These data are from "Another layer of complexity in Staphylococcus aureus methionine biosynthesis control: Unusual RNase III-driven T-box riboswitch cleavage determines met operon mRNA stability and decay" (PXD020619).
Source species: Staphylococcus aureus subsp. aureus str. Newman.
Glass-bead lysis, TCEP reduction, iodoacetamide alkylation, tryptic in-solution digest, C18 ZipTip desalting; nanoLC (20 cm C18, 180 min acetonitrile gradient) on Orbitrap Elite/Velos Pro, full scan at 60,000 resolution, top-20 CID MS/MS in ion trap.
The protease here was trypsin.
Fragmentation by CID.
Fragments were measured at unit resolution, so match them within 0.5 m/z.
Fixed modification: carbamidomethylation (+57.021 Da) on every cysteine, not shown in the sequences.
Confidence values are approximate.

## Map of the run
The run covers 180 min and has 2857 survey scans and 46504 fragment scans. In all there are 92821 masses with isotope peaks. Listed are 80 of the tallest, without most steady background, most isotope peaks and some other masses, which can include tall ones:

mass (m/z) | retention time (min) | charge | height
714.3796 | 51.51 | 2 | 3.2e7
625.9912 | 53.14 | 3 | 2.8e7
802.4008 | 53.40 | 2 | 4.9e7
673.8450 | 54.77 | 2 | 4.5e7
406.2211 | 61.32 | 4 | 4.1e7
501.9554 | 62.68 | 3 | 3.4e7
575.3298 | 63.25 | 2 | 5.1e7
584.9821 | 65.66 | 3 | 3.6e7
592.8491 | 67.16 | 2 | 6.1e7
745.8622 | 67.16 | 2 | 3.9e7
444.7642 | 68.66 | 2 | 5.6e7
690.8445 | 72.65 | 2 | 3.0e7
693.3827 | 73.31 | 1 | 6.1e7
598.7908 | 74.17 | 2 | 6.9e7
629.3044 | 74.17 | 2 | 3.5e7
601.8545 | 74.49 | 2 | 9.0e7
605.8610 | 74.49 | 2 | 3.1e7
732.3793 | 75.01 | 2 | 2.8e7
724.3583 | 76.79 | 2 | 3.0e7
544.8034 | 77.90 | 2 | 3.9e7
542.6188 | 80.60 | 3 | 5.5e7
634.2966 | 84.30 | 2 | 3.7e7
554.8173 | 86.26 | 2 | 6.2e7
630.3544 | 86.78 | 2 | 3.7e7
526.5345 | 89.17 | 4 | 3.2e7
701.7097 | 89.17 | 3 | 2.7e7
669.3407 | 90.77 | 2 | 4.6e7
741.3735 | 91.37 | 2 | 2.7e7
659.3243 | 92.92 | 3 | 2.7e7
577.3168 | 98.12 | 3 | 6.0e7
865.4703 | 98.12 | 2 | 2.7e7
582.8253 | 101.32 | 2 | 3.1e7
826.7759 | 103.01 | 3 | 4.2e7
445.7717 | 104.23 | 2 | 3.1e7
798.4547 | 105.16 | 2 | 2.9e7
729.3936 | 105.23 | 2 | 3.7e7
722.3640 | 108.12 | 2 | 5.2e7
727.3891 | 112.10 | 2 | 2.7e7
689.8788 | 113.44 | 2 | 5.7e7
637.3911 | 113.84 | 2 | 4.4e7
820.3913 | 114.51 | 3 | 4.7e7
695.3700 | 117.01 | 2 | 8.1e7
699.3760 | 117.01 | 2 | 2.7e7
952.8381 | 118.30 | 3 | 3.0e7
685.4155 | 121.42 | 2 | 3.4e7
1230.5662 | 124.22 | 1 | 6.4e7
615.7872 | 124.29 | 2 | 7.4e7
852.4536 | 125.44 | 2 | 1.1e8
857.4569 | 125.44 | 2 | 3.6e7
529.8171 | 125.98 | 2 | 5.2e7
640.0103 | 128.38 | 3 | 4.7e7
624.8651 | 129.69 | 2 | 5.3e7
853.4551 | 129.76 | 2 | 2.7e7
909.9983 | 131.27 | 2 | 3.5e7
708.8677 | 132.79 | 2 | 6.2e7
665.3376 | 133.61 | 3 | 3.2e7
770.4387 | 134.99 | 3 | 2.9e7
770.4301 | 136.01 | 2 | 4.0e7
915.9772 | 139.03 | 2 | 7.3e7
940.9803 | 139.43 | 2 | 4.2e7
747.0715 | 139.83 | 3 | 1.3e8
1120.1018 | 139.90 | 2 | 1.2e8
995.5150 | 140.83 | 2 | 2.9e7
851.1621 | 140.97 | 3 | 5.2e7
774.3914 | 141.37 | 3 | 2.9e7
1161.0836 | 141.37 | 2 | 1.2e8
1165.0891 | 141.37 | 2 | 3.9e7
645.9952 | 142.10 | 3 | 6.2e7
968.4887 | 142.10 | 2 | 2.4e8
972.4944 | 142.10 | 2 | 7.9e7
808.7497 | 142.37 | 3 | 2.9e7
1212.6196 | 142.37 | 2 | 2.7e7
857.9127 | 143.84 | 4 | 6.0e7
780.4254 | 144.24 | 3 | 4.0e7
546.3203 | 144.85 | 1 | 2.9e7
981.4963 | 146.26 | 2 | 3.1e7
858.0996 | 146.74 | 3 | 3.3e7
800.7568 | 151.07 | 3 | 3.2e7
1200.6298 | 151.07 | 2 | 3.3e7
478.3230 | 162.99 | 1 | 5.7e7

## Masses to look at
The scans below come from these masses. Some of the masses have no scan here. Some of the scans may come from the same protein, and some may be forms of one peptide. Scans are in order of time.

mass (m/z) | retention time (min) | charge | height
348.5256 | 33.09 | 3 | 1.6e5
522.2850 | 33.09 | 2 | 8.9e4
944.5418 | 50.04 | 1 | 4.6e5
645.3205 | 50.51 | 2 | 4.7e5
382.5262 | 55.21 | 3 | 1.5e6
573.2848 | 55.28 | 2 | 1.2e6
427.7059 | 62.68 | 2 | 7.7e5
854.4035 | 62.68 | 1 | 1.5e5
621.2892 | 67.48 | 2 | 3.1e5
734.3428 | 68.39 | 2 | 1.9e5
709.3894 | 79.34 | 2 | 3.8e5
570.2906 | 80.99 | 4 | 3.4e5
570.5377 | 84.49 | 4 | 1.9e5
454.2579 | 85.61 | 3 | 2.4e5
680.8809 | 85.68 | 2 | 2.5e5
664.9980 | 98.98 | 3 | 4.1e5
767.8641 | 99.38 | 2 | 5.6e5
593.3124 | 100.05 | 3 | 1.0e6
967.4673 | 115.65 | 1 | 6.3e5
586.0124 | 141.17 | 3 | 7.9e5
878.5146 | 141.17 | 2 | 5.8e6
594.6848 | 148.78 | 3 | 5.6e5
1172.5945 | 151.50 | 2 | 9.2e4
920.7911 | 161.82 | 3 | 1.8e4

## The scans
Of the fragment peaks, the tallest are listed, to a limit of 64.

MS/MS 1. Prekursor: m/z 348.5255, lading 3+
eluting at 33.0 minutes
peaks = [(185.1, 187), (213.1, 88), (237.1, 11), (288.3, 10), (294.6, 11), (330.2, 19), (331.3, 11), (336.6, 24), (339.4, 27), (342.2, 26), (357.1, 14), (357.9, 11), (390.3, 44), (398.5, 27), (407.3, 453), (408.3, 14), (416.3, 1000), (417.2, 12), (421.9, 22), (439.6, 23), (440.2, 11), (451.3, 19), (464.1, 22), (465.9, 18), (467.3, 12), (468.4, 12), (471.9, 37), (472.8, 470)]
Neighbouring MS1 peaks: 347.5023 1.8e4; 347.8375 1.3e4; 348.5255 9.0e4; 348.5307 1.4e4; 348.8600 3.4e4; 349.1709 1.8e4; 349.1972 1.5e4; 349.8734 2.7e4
Best hit: VIENHYIR
Chance of being right: 0.99
Protein: NH(3)-dependent NAD(+) synthetase (nadE, A0A380EL27)
Labelled peaks:
a2	185.1
b2	213.1
b3	342.2
y6-H2O++	407.3
y6++	416.3
y7++	472.8

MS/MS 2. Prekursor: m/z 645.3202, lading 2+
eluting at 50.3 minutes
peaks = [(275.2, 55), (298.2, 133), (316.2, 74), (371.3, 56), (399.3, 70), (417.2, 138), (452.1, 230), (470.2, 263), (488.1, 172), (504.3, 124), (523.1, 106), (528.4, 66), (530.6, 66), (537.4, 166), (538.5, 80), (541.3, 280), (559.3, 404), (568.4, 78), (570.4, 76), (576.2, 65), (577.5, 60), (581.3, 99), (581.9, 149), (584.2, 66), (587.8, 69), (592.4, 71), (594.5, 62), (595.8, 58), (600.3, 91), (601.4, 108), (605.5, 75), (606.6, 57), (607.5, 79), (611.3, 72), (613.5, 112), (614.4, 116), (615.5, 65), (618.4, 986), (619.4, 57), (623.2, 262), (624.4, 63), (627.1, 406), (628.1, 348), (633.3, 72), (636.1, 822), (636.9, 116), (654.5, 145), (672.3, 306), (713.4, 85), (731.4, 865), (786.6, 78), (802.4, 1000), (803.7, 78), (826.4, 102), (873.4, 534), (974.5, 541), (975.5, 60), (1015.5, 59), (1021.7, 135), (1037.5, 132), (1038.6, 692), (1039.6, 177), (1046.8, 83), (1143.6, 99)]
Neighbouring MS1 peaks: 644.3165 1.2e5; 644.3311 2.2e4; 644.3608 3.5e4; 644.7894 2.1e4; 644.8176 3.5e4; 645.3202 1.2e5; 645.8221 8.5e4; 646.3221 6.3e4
Best hit: DTVTAAINNDGAK
Chance of being right: 0.99
Protein: Phenol-soluble modulin beta 1 (NWMN_1084, A0A0H3KCA8)
Labelled peaks:
y3	275.2
b3-H2O	298.2
b3	316.2
b4-H2O	399.3
b4	417.2
b5-H2O	470.2
b5 or y10++	488.1
y5	504.3
y11++	537.4
b6-H2O	541.3
b6	559.3
y12++	587.8
y6-H2O	600.3
y6-NH3	601.4
y6	618.4
y6 iso1	619.4
precursor-H2O++	636.1
b7	672.3
y7-H2O	713.4
y7	731.4
y8	802.4
y9	873.4
y10	974.5
y10 iso1	975.5
b10	1015.5
b12	1143.6

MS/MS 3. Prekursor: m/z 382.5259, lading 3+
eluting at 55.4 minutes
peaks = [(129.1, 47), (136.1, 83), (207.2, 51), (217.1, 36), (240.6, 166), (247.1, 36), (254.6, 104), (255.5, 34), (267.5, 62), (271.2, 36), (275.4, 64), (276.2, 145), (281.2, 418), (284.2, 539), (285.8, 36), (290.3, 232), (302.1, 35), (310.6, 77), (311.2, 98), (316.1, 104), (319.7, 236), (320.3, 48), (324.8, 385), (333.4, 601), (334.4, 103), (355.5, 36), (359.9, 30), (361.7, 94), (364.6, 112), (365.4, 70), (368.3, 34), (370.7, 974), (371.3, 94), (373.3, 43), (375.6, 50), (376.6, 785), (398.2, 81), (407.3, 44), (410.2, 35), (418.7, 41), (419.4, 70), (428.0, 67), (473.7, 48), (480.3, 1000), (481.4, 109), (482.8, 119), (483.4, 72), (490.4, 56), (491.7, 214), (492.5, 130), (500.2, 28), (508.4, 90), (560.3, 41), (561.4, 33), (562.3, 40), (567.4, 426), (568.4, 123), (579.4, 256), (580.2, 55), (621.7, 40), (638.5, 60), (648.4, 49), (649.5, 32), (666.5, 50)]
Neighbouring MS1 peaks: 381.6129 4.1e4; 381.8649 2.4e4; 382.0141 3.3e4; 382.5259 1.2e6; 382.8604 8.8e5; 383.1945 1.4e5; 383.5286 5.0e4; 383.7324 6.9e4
Best hit: YKTDASFWK
Chance of being right: 0.99
Protein: Thioredoxin (ACR79_12645, W8UWE2)
Labelled peaks:
immonium Y	136.1
b4++	254.6
b5-H2O++	281.2
y4++	284.2
b5++	290.3
y5++	319.7
b6-H2O++	324.8
y2	333.4
precursor-H2O+++	376.6
b7-H2O++	398.2
b7++	407.3
y3	480.3
y3 iso1	481.4
b4	508.4
y4	567.4
y4 iso1	568.4
b5	579.4
b5 iso1	580.2
y5	638.5
b6	666.5

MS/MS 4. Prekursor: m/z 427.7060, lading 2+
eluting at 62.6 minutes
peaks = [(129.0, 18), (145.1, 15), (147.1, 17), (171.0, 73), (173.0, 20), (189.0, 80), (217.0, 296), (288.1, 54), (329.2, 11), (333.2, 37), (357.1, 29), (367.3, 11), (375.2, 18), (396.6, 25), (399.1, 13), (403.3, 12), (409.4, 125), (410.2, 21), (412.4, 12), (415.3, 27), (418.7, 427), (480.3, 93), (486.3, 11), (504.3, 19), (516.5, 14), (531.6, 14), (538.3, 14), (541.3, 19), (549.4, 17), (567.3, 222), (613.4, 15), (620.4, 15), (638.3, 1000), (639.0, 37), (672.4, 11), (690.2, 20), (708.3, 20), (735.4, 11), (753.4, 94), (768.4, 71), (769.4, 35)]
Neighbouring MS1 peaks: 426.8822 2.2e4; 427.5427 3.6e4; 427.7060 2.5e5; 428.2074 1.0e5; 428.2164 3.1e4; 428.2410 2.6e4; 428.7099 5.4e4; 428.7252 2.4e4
Against scan 3, this peptide measures about 291.16 Da lighter. Recurring here: that scan's y2, y3, y4 and y5. Moved by the same mass: that scan's b4 to 217.0 (b2 here), b5 to 288.1 (b3 here).
Best hit: TDASFWK
Chance of being right: 0.99
Protein: Thioredoxin (ACR79_12645, W8UWE2)
Labelled peaks:
a2	189.0
b2	217.0
b3	288.1
y2	333.2
b4-H2O	357.1
precursor-H2O++	418.7
y3	480.3
y4	567.3
y5	638.3
b6-H2O	690.2
y6	753.4

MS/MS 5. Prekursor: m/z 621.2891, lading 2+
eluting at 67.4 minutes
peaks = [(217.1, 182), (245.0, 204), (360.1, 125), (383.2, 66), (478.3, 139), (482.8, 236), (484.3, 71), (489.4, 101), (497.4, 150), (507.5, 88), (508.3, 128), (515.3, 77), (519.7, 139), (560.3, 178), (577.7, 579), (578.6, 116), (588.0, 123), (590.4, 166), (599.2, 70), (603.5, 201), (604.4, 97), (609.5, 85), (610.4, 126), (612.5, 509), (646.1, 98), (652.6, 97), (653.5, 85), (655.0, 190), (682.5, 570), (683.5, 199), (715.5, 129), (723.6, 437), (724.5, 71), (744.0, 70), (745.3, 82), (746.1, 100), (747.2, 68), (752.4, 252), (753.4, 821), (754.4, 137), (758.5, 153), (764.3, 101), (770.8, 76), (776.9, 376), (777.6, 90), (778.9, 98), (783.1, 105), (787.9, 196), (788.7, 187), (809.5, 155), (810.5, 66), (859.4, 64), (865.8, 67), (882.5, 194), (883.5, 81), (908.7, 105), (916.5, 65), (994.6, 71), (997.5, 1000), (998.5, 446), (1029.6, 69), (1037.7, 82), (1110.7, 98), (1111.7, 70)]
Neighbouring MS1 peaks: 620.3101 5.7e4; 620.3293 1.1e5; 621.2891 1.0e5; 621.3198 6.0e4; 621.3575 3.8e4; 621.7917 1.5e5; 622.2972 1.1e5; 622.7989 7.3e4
Best hit: MLDEAGFTETK
Chance of being right: 0.99
Protein: NH(3)-dependent NAD(+) synthetase (nadE, A0A380EL27)
Labelled peaks:
b3	360.1
y4	478.3
b4	489.4
b5	560.3
precursor-H2O++	612.5
y6	682.5
y6 iso1	683.5
y7	753.4
y7 iso1	754.4
b7	764.3
y8	882.5
y8 iso1	883.5
b9	994.6
y9	997.5
y9 iso1	998.5
y10	1110.7
y10 iso1	1111.7

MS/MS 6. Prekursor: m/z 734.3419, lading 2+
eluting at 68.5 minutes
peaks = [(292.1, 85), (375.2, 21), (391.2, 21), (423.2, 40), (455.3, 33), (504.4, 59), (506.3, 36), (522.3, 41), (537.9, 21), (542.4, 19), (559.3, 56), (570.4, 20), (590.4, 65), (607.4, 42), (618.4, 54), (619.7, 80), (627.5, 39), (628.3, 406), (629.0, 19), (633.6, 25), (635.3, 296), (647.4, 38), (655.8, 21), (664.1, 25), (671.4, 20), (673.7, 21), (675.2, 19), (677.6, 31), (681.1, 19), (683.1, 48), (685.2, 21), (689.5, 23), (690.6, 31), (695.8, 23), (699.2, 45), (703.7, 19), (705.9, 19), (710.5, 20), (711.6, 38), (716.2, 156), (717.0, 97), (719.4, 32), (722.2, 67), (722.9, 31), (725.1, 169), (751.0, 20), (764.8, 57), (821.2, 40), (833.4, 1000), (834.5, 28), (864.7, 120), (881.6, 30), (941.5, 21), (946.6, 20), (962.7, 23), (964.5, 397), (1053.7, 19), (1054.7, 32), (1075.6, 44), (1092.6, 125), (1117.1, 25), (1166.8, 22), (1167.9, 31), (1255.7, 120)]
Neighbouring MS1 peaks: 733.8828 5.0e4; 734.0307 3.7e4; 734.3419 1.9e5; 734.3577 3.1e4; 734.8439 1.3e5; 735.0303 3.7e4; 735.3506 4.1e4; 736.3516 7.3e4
Best hit: LVYQMPTEDESR
Chance of being right: 0.99
Protein: NH(3)-dependent NAD(+) synthetase (nadE, A0A380EL27)
Labelled peaks:
y3	391.2
b4	504.4
y4	506.3
a5	607.4
y10++	628.3
y5 or b5	635.3
y6-NH3	719.4
precursor-H2O++	725.1
y7	833.4
y7 iso1	834.5
y8	964.5
y9-NH3	1075.6
y9	1092.6
y10	1255.7

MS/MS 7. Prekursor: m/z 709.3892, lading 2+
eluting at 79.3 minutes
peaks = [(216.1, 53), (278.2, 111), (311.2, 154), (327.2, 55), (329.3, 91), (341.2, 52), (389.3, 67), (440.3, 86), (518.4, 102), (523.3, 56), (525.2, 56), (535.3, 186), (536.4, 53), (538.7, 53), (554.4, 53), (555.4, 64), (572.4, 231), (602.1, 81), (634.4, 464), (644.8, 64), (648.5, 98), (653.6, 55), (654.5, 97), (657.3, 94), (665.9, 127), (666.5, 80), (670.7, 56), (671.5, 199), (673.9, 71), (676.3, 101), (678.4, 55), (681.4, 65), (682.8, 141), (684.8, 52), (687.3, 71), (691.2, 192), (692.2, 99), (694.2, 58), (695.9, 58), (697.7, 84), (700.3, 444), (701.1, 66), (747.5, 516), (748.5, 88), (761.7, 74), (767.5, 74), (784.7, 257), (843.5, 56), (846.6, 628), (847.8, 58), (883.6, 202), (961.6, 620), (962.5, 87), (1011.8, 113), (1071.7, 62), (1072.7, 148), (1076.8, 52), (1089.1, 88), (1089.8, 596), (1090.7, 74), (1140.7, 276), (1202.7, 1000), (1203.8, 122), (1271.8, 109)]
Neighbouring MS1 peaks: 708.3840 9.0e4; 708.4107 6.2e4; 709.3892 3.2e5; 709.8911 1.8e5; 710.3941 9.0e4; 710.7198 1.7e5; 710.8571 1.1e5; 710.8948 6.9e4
Best hit: SKLQDVIVQEMK
Chance of being right: 0.99
Protein: NH(3)-dependent NAD(+) synthetase (nadE, A0A380EL27)
Labelled peaks:
b2	216.1
y2	278.2
b3-H2O	311.2
b3	329.3
y3-H2O	389.3
b4-NH3	440.3
y4-NH3	518.4
y4	535.3
y4 iso1	536.4
b5-H2O	554.4
b5-NH3	555.4
b5	572.4
y10++	602.1
y5	634.4
b6-H2O	653.6
b6-NH3	654.5
y11++	665.9
b6	671.5
precursor-H2O++	700.3
y6	747.5
y6 iso1	748.5
b7-NH3	767.5
b7	784.7
y7	846.6
y7 iso1	847.8
b8	883.6
y8	961.6
y8 iso1	962.5
b9	1011.8
y9-H2O	1071.7
y9	1089.8
y9 iso1	1090.7
b10	1140.7
y10	1202.7
y10 iso1	1203.8
b11	1271.8

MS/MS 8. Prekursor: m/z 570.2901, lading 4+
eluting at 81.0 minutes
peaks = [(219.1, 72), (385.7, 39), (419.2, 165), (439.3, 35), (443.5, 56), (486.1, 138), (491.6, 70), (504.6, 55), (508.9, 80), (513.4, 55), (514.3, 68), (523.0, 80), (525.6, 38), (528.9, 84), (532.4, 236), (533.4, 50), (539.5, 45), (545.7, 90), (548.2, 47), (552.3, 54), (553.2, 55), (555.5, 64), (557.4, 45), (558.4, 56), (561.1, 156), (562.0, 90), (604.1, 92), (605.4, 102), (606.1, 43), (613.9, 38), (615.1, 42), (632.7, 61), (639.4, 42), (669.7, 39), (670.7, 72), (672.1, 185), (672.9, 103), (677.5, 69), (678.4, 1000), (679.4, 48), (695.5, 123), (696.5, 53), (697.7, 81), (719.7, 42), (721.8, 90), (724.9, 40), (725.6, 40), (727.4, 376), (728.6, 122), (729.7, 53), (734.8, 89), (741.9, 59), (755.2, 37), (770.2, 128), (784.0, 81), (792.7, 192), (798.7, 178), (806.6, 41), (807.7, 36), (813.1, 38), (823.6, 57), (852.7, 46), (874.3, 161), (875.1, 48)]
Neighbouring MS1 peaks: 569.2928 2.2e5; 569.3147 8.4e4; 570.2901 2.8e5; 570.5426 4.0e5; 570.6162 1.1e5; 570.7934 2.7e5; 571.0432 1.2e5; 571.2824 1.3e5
Best hit: VFHRDDDTKLIDQYLTNGK
Chance of being right: 0.99
Protein: Thioredoxin (ACR79_12645, W8UWE2)
Labelled peaks:
y4	419.2
b12+++	486.1
y5-H2O	514.3
b13+++	528.9
y5	532.4
y5 iso1	533.4
b10-H2O++	605.4
y17+++	678.4
y6	695.5
y6 iso1	696.5
y12++	697.7
y18+++	727.4
y13++	755.2
b6	770.2
b13++	792.7
y7	823.6
b14++	874.3

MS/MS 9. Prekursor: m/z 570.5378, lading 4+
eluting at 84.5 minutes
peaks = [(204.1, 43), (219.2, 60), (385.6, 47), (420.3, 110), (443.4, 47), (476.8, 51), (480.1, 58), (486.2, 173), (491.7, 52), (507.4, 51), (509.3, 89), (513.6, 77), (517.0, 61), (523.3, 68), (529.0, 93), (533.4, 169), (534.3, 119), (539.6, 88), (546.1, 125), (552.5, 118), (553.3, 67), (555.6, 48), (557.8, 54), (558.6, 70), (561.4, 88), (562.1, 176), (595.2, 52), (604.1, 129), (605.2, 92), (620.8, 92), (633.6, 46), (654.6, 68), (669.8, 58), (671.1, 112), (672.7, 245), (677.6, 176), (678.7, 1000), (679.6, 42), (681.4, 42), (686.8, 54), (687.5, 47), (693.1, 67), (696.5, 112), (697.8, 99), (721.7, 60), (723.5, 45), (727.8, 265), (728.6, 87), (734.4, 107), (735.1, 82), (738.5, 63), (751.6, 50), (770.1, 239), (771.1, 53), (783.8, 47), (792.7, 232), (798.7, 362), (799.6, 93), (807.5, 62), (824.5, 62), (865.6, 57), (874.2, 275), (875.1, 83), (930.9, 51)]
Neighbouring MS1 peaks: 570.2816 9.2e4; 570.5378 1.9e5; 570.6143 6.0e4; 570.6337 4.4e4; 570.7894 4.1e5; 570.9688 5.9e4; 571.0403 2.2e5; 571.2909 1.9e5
Compared with scan 8, this peptide measures about 0.99 Da heavier. Shared peaks include scan 8's b12+++, b13++, b14++, y12++, y17+++ and y18+++.
Best hit: VFHRDDDTKLIDQYLTN[Deamidated]GK
Chance of being right: 0.95
Protein: Thioredoxin (ACR79_12645, W8UWE2)
Labelled peaks:
y2	204.1
a2	219.2
y4	420.3
b12+++	486.2
y5	533.4
b9++	557.8
b11++	671.1
y17+++	678.7
y6	696.5
y12++	697.8
y18+++	727.8
b13++	792.7
y7	824.5
b14++	874.2

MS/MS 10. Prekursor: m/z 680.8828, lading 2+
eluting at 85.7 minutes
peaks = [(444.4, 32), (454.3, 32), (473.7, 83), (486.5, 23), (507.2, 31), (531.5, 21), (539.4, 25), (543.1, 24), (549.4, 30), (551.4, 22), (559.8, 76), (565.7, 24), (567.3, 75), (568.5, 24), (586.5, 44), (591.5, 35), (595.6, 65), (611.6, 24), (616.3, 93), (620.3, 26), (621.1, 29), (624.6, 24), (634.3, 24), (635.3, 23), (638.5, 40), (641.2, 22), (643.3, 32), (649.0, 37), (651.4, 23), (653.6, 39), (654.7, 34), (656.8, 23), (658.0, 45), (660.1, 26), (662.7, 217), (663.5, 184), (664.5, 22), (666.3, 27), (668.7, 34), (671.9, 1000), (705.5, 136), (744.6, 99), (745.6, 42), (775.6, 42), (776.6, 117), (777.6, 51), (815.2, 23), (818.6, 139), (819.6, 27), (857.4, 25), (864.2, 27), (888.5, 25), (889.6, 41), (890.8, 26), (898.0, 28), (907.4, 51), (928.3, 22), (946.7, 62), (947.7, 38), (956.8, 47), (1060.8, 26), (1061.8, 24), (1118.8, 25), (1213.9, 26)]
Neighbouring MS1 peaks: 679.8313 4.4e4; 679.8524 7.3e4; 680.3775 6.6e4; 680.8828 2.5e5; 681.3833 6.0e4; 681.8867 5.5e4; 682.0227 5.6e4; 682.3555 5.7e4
Best hit: ELGDKINFVGIR
Chance of being right: 0.99
Protein: NH(3)-dependent NAD(+) synthetase (nadE, A0A380EL27)
Labelled peaks:
y4	444.4
y8++	473.7
y5	591.5
y11++	616.3
b6-H2O	638.5
precursor-H2O++	671.9
y6	705.5
y7	818.6
y7 iso1	819.6
y8	946.7
y8 iso1	947.7
y10	1118.8

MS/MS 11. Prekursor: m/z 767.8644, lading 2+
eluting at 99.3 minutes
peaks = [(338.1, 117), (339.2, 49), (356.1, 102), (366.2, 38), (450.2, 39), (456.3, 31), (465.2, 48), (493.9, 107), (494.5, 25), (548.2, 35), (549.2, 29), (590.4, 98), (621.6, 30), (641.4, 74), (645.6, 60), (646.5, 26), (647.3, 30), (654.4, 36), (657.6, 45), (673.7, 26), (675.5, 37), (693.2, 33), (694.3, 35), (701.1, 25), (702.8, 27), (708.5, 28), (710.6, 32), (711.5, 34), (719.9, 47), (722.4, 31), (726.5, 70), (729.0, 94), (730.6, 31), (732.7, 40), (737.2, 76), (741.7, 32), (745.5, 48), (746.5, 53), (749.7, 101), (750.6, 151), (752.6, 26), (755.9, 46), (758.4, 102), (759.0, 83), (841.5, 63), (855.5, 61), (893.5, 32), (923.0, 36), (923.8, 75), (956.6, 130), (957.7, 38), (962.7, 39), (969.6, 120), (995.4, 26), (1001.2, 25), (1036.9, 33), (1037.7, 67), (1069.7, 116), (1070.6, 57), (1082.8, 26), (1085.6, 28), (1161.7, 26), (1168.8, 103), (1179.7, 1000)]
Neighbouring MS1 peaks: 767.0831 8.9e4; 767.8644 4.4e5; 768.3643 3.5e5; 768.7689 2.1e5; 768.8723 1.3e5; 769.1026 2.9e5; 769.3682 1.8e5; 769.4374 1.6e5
Best hit: [Delta:H(2)C(2)]-NSQPLNEYIDGMK
Chance of being right: 0.80
Protein: Thioredoxin (ACR79_12645, W8UWE2), if the peptide is right
Labelled peaks:
b3-H2O	338.1
b3	356.1
y4	450.2
b5-H2O	548.2
y10++	590.4
y6	726.5
precursor-H2O++	759.0
y7	855.5
y8	969.6
b9	1085.6
y10-H2O	1161.7
y10	1179.7

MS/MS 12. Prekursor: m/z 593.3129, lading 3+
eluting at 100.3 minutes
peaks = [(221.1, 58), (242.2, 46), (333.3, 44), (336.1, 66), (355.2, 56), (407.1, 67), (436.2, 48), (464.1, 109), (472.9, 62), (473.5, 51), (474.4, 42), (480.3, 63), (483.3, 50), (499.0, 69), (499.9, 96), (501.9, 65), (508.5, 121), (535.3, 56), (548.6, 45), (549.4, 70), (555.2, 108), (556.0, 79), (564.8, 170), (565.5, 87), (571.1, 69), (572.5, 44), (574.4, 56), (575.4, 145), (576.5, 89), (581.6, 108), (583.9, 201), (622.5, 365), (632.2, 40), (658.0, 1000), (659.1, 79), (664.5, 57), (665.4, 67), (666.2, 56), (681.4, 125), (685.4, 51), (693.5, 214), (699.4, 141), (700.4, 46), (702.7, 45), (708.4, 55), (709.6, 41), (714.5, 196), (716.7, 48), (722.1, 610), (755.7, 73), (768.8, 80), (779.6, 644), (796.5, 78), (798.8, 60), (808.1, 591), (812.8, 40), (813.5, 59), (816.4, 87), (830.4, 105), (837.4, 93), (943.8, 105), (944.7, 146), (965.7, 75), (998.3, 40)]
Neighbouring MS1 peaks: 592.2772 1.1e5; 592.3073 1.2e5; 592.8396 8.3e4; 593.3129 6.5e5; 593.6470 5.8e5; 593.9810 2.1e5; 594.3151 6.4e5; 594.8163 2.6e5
Best hit: YGDGAADIAPIFGLNKR
Chance of being right: 0.99
Protein: NH(3)-dependent NAD(+) synthetase (nadE, A0A380EL27)
Labelled peaks:
b2	221.1
b3	336.1
b5	464.1
y8++	472.9
y9++	508.5
b6	535.3
y10++	564.8
y11++	622.5
b7-H2O	632.2
y12++	658.0
b14++	681.4
y13++	693.5
y14++	722.1
y15++	779.6
y16++	808.1
b9-H2O	816.4
y7-NH3	830.4
y8	944.7

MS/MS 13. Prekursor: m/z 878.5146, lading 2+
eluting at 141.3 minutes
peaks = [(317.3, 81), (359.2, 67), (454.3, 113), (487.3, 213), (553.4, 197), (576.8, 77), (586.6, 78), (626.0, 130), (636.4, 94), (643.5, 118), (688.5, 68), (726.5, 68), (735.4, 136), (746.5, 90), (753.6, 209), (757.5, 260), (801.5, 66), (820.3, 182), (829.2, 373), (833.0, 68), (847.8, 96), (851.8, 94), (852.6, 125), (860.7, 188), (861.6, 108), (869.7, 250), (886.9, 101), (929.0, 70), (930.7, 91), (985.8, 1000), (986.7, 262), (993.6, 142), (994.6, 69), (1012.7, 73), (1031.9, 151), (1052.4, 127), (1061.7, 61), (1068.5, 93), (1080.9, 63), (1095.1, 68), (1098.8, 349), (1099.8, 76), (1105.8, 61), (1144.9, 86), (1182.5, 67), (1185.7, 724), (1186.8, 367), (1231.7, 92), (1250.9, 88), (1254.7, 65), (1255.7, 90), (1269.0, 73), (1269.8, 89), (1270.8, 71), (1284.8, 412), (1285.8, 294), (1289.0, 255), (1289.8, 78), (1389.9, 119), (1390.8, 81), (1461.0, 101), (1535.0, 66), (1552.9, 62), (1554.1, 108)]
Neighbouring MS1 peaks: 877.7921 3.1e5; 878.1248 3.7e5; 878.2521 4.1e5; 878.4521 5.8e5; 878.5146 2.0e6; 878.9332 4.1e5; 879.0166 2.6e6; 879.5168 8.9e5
Best hit: LGTSIVSIVENGVGLLGK
Chance of being right: 0.99
Protein: Phenol-soluble modulin beta 1 (NWMN_1084, A0A0H3KCA8)
Labelled peaks:
y3	317.3
b4	359.2
b5-H2O	454.3
y5	487.3
b6-H2O	553.4
y6	586.6
y7	643.5
b8-H2O	753.6
y8	757.5
b9-H2O	852.6
precursor-H2O++	869.7
y10	985.8
y10 iso1	986.7
y11	1098.8
y11 iso1	1099.8
y12	1185.7
y12 iso1	1186.8
b13	1269.8
b13 iso1	1270.8
y13	1284.8
y13 iso1	1285.8
b16-H2O	1535.0
b16	1552.9

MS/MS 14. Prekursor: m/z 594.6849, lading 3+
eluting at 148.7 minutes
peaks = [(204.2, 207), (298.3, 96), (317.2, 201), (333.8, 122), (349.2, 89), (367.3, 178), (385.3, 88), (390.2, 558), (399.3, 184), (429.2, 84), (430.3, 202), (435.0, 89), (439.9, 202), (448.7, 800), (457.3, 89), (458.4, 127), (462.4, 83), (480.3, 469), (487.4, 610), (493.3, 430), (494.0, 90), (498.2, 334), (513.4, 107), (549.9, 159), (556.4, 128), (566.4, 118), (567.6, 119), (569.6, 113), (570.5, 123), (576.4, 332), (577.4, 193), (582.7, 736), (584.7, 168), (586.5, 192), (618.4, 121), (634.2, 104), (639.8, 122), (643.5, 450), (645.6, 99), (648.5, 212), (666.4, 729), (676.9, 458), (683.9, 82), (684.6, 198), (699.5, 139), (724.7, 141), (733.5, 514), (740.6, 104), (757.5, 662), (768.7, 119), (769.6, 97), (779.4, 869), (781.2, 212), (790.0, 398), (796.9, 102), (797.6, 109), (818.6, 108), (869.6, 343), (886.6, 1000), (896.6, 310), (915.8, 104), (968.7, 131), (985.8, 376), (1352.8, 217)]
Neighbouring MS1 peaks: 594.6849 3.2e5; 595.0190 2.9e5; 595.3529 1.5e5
Against scan 13, this peptide measures about 26.02 Da heavier. Recurring here: that scan's y3, y5, y6, y7, y8 and y10. Shifted by that mass: scan 13's b4 to 385.3.
Best hit: [Delta:H(2)C(2)]-LGTSIVSIVENGVGLLGK
Chance of being right: 0.60
Protein: Phenol-soluble modulin beta 1 (NWMN_1084, A0A0H3KCA8), if the peptide is right
Labelled peaks:
y2	204.2
b3	298.3
y3	317.2
b4-H2O	367.3
b4	385.3
y4	430.3
b9-H2O++	439.9
b9++	448.7
b5-H2O	480.3
y5	487.4
y10++	493.3
b5	498.2
b10++	513.4
y11++	549.9
b11++	570.5
y6	586.5
y7	643.5
b13++	648.5
b7-H2O	666.4
b14++	676.9
b7	684.6
y14++	699.5
b15-H2O++	724.7
b15++	733.5
y8	757.5
b16-H2O++	781.2
b16++	790.0
b8	797.6
b17++	818.6
y9	886.6
b9	896.6
y10	985.8
b14	1352.8

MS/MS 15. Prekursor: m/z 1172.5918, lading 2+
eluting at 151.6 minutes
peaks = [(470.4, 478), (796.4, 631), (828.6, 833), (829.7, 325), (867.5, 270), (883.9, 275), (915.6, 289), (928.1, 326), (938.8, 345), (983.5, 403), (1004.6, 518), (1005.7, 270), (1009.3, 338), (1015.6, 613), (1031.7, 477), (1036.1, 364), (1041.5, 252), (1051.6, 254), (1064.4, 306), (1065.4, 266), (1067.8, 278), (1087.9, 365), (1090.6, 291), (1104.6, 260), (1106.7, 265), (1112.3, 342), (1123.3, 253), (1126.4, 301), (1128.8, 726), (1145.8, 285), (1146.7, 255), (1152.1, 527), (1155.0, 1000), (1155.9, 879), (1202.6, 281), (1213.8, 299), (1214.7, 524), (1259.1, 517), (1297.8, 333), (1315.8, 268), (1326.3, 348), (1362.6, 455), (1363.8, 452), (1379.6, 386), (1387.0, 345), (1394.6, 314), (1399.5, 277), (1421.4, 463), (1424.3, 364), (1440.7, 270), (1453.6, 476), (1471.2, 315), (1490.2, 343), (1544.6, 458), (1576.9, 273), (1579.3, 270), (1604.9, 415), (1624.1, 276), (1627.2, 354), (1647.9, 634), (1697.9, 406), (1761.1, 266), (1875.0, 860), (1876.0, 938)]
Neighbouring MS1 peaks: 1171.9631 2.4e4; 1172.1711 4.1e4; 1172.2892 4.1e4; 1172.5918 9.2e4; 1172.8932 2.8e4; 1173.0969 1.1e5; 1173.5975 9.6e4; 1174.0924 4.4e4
Best hit: [Delta:H(2)C(2)]-VLVITEDWCGDAMMNLPILK
Chance of being right: 0.40
Protein: Thioredoxin (ACR79_12645, W8UWE2), if the peptide is right
Labelled peaks:
y4	470.4
b7	796.4
y7	828.6
y7 iso1	829.7
y10	1145.8
y10 iso1	1146.7
y11	1202.6
y12	1362.6
b14	1647.9
b16	1875.0
b16 iso1	1876.0

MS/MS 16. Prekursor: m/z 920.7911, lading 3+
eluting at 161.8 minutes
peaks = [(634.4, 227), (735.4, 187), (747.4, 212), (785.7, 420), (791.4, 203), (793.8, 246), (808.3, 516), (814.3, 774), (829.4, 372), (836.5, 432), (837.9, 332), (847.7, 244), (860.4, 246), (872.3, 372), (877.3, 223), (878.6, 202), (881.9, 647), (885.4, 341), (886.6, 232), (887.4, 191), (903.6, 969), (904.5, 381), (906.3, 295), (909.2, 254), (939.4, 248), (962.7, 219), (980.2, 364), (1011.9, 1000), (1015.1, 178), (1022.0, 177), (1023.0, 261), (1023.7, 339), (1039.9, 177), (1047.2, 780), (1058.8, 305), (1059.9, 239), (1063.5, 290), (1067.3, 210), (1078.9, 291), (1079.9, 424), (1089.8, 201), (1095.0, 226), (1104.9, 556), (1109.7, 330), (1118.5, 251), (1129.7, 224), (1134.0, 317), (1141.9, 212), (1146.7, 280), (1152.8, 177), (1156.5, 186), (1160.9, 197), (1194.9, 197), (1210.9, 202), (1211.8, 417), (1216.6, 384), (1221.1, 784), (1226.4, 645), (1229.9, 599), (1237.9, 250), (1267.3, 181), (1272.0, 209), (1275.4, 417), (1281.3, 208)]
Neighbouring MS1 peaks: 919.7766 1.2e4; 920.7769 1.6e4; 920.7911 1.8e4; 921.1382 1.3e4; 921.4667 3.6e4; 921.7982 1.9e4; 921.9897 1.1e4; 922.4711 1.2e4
Best hit: unassigned

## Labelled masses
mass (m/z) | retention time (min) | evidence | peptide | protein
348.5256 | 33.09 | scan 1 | VIENHYIR | nadE
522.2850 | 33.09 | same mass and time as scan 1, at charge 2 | VIENHYIR | nadE
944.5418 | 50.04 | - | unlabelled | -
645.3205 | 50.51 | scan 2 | DTVTAAINNDGAK | Phenol-soluble modulin beta 1 (A0A0H3KCA8)
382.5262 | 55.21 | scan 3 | YKTDASFWK | Thioredoxin (W8UWE2)
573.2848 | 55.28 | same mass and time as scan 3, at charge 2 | YKTDASFWK | Thioredoxin (W8UWE2)
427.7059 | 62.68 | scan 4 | TDASFWK | Thioredoxin (W8UWE2)
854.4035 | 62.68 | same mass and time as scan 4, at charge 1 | TDASFWK | Thioredoxin (W8UWE2)
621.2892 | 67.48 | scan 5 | MLDEAGFTETK | nadE
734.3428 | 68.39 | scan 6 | LVYQMPTEDESR | nadE
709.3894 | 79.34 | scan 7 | SKLQDVIVQEMK | nadE
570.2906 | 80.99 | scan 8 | VFHRDDDTKLIDQYLTNGK | Thioredoxin (W8UWE2)
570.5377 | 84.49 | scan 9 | VFHRDDDTKLIDQYLTN[Deamidated]GK | Thioredoxin (W8UWE2)
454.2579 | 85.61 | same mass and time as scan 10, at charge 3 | ELGDKINFVGIR | nadE
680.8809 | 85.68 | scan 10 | ELGDKINFVGIR | nadE
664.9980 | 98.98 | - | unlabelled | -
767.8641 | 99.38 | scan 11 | [Delta:H(2)C(2)]-NSQPLNEYIDGMK (uncertain) | Thioredoxin (W8UWE2), if the peptide is right
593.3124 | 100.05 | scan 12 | YGDGAADIAPIFGLNKR | nadE
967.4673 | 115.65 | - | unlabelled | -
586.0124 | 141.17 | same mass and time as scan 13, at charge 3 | LGTSIVSIVENGVGLLGK | Phenol-soluble modulin beta 1 (A0A0H3KCA8)
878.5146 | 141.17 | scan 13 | LGTSIVSIVENGVGLLGK | Phenol-soluble modulin beta 1 (A0A0H3KCA8)
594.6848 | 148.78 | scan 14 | [Delta:H(2)C(2)]-LGTSIVSIVENGVGLLGK (uncertain) | Phenol-soluble modulin beta 1 (A0A0H3KCA8), if the peptide is right
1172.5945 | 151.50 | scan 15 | [Delta:H(2)C(2)]-VLVITEDWCGDAMMNLPILK (only a guess) | Thioredoxin (W8UWE2), if the peptide is right
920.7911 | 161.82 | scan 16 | unlabelled | -

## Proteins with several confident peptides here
- Scans 1, 5, 6, 7, 10 and 12: 6 peptides of NH(3)-dependent NAD(+) synthetase (nadE, A0A380EL27). These scans cover residues 150-161, 177-187, 325-336, 390-401, 561-577 and 637-644 of its 661 residues.
- Scans 2 and 13: 2 peptides of Phenol-soluble modulin beta 1 (NWMN_1084, A0A0H3KCA8). These scans cover residues 10-40 of its 44 residues. Scan 14 may belong here too.
- Scans 3, 4, 8 and 9: 3 peptides of Thioredoxin (ACR79_12645, W8UWE2). These scans cover residues 86-104 and 166-174 of its 187 residues. Scans 11 and 15 may belong here too.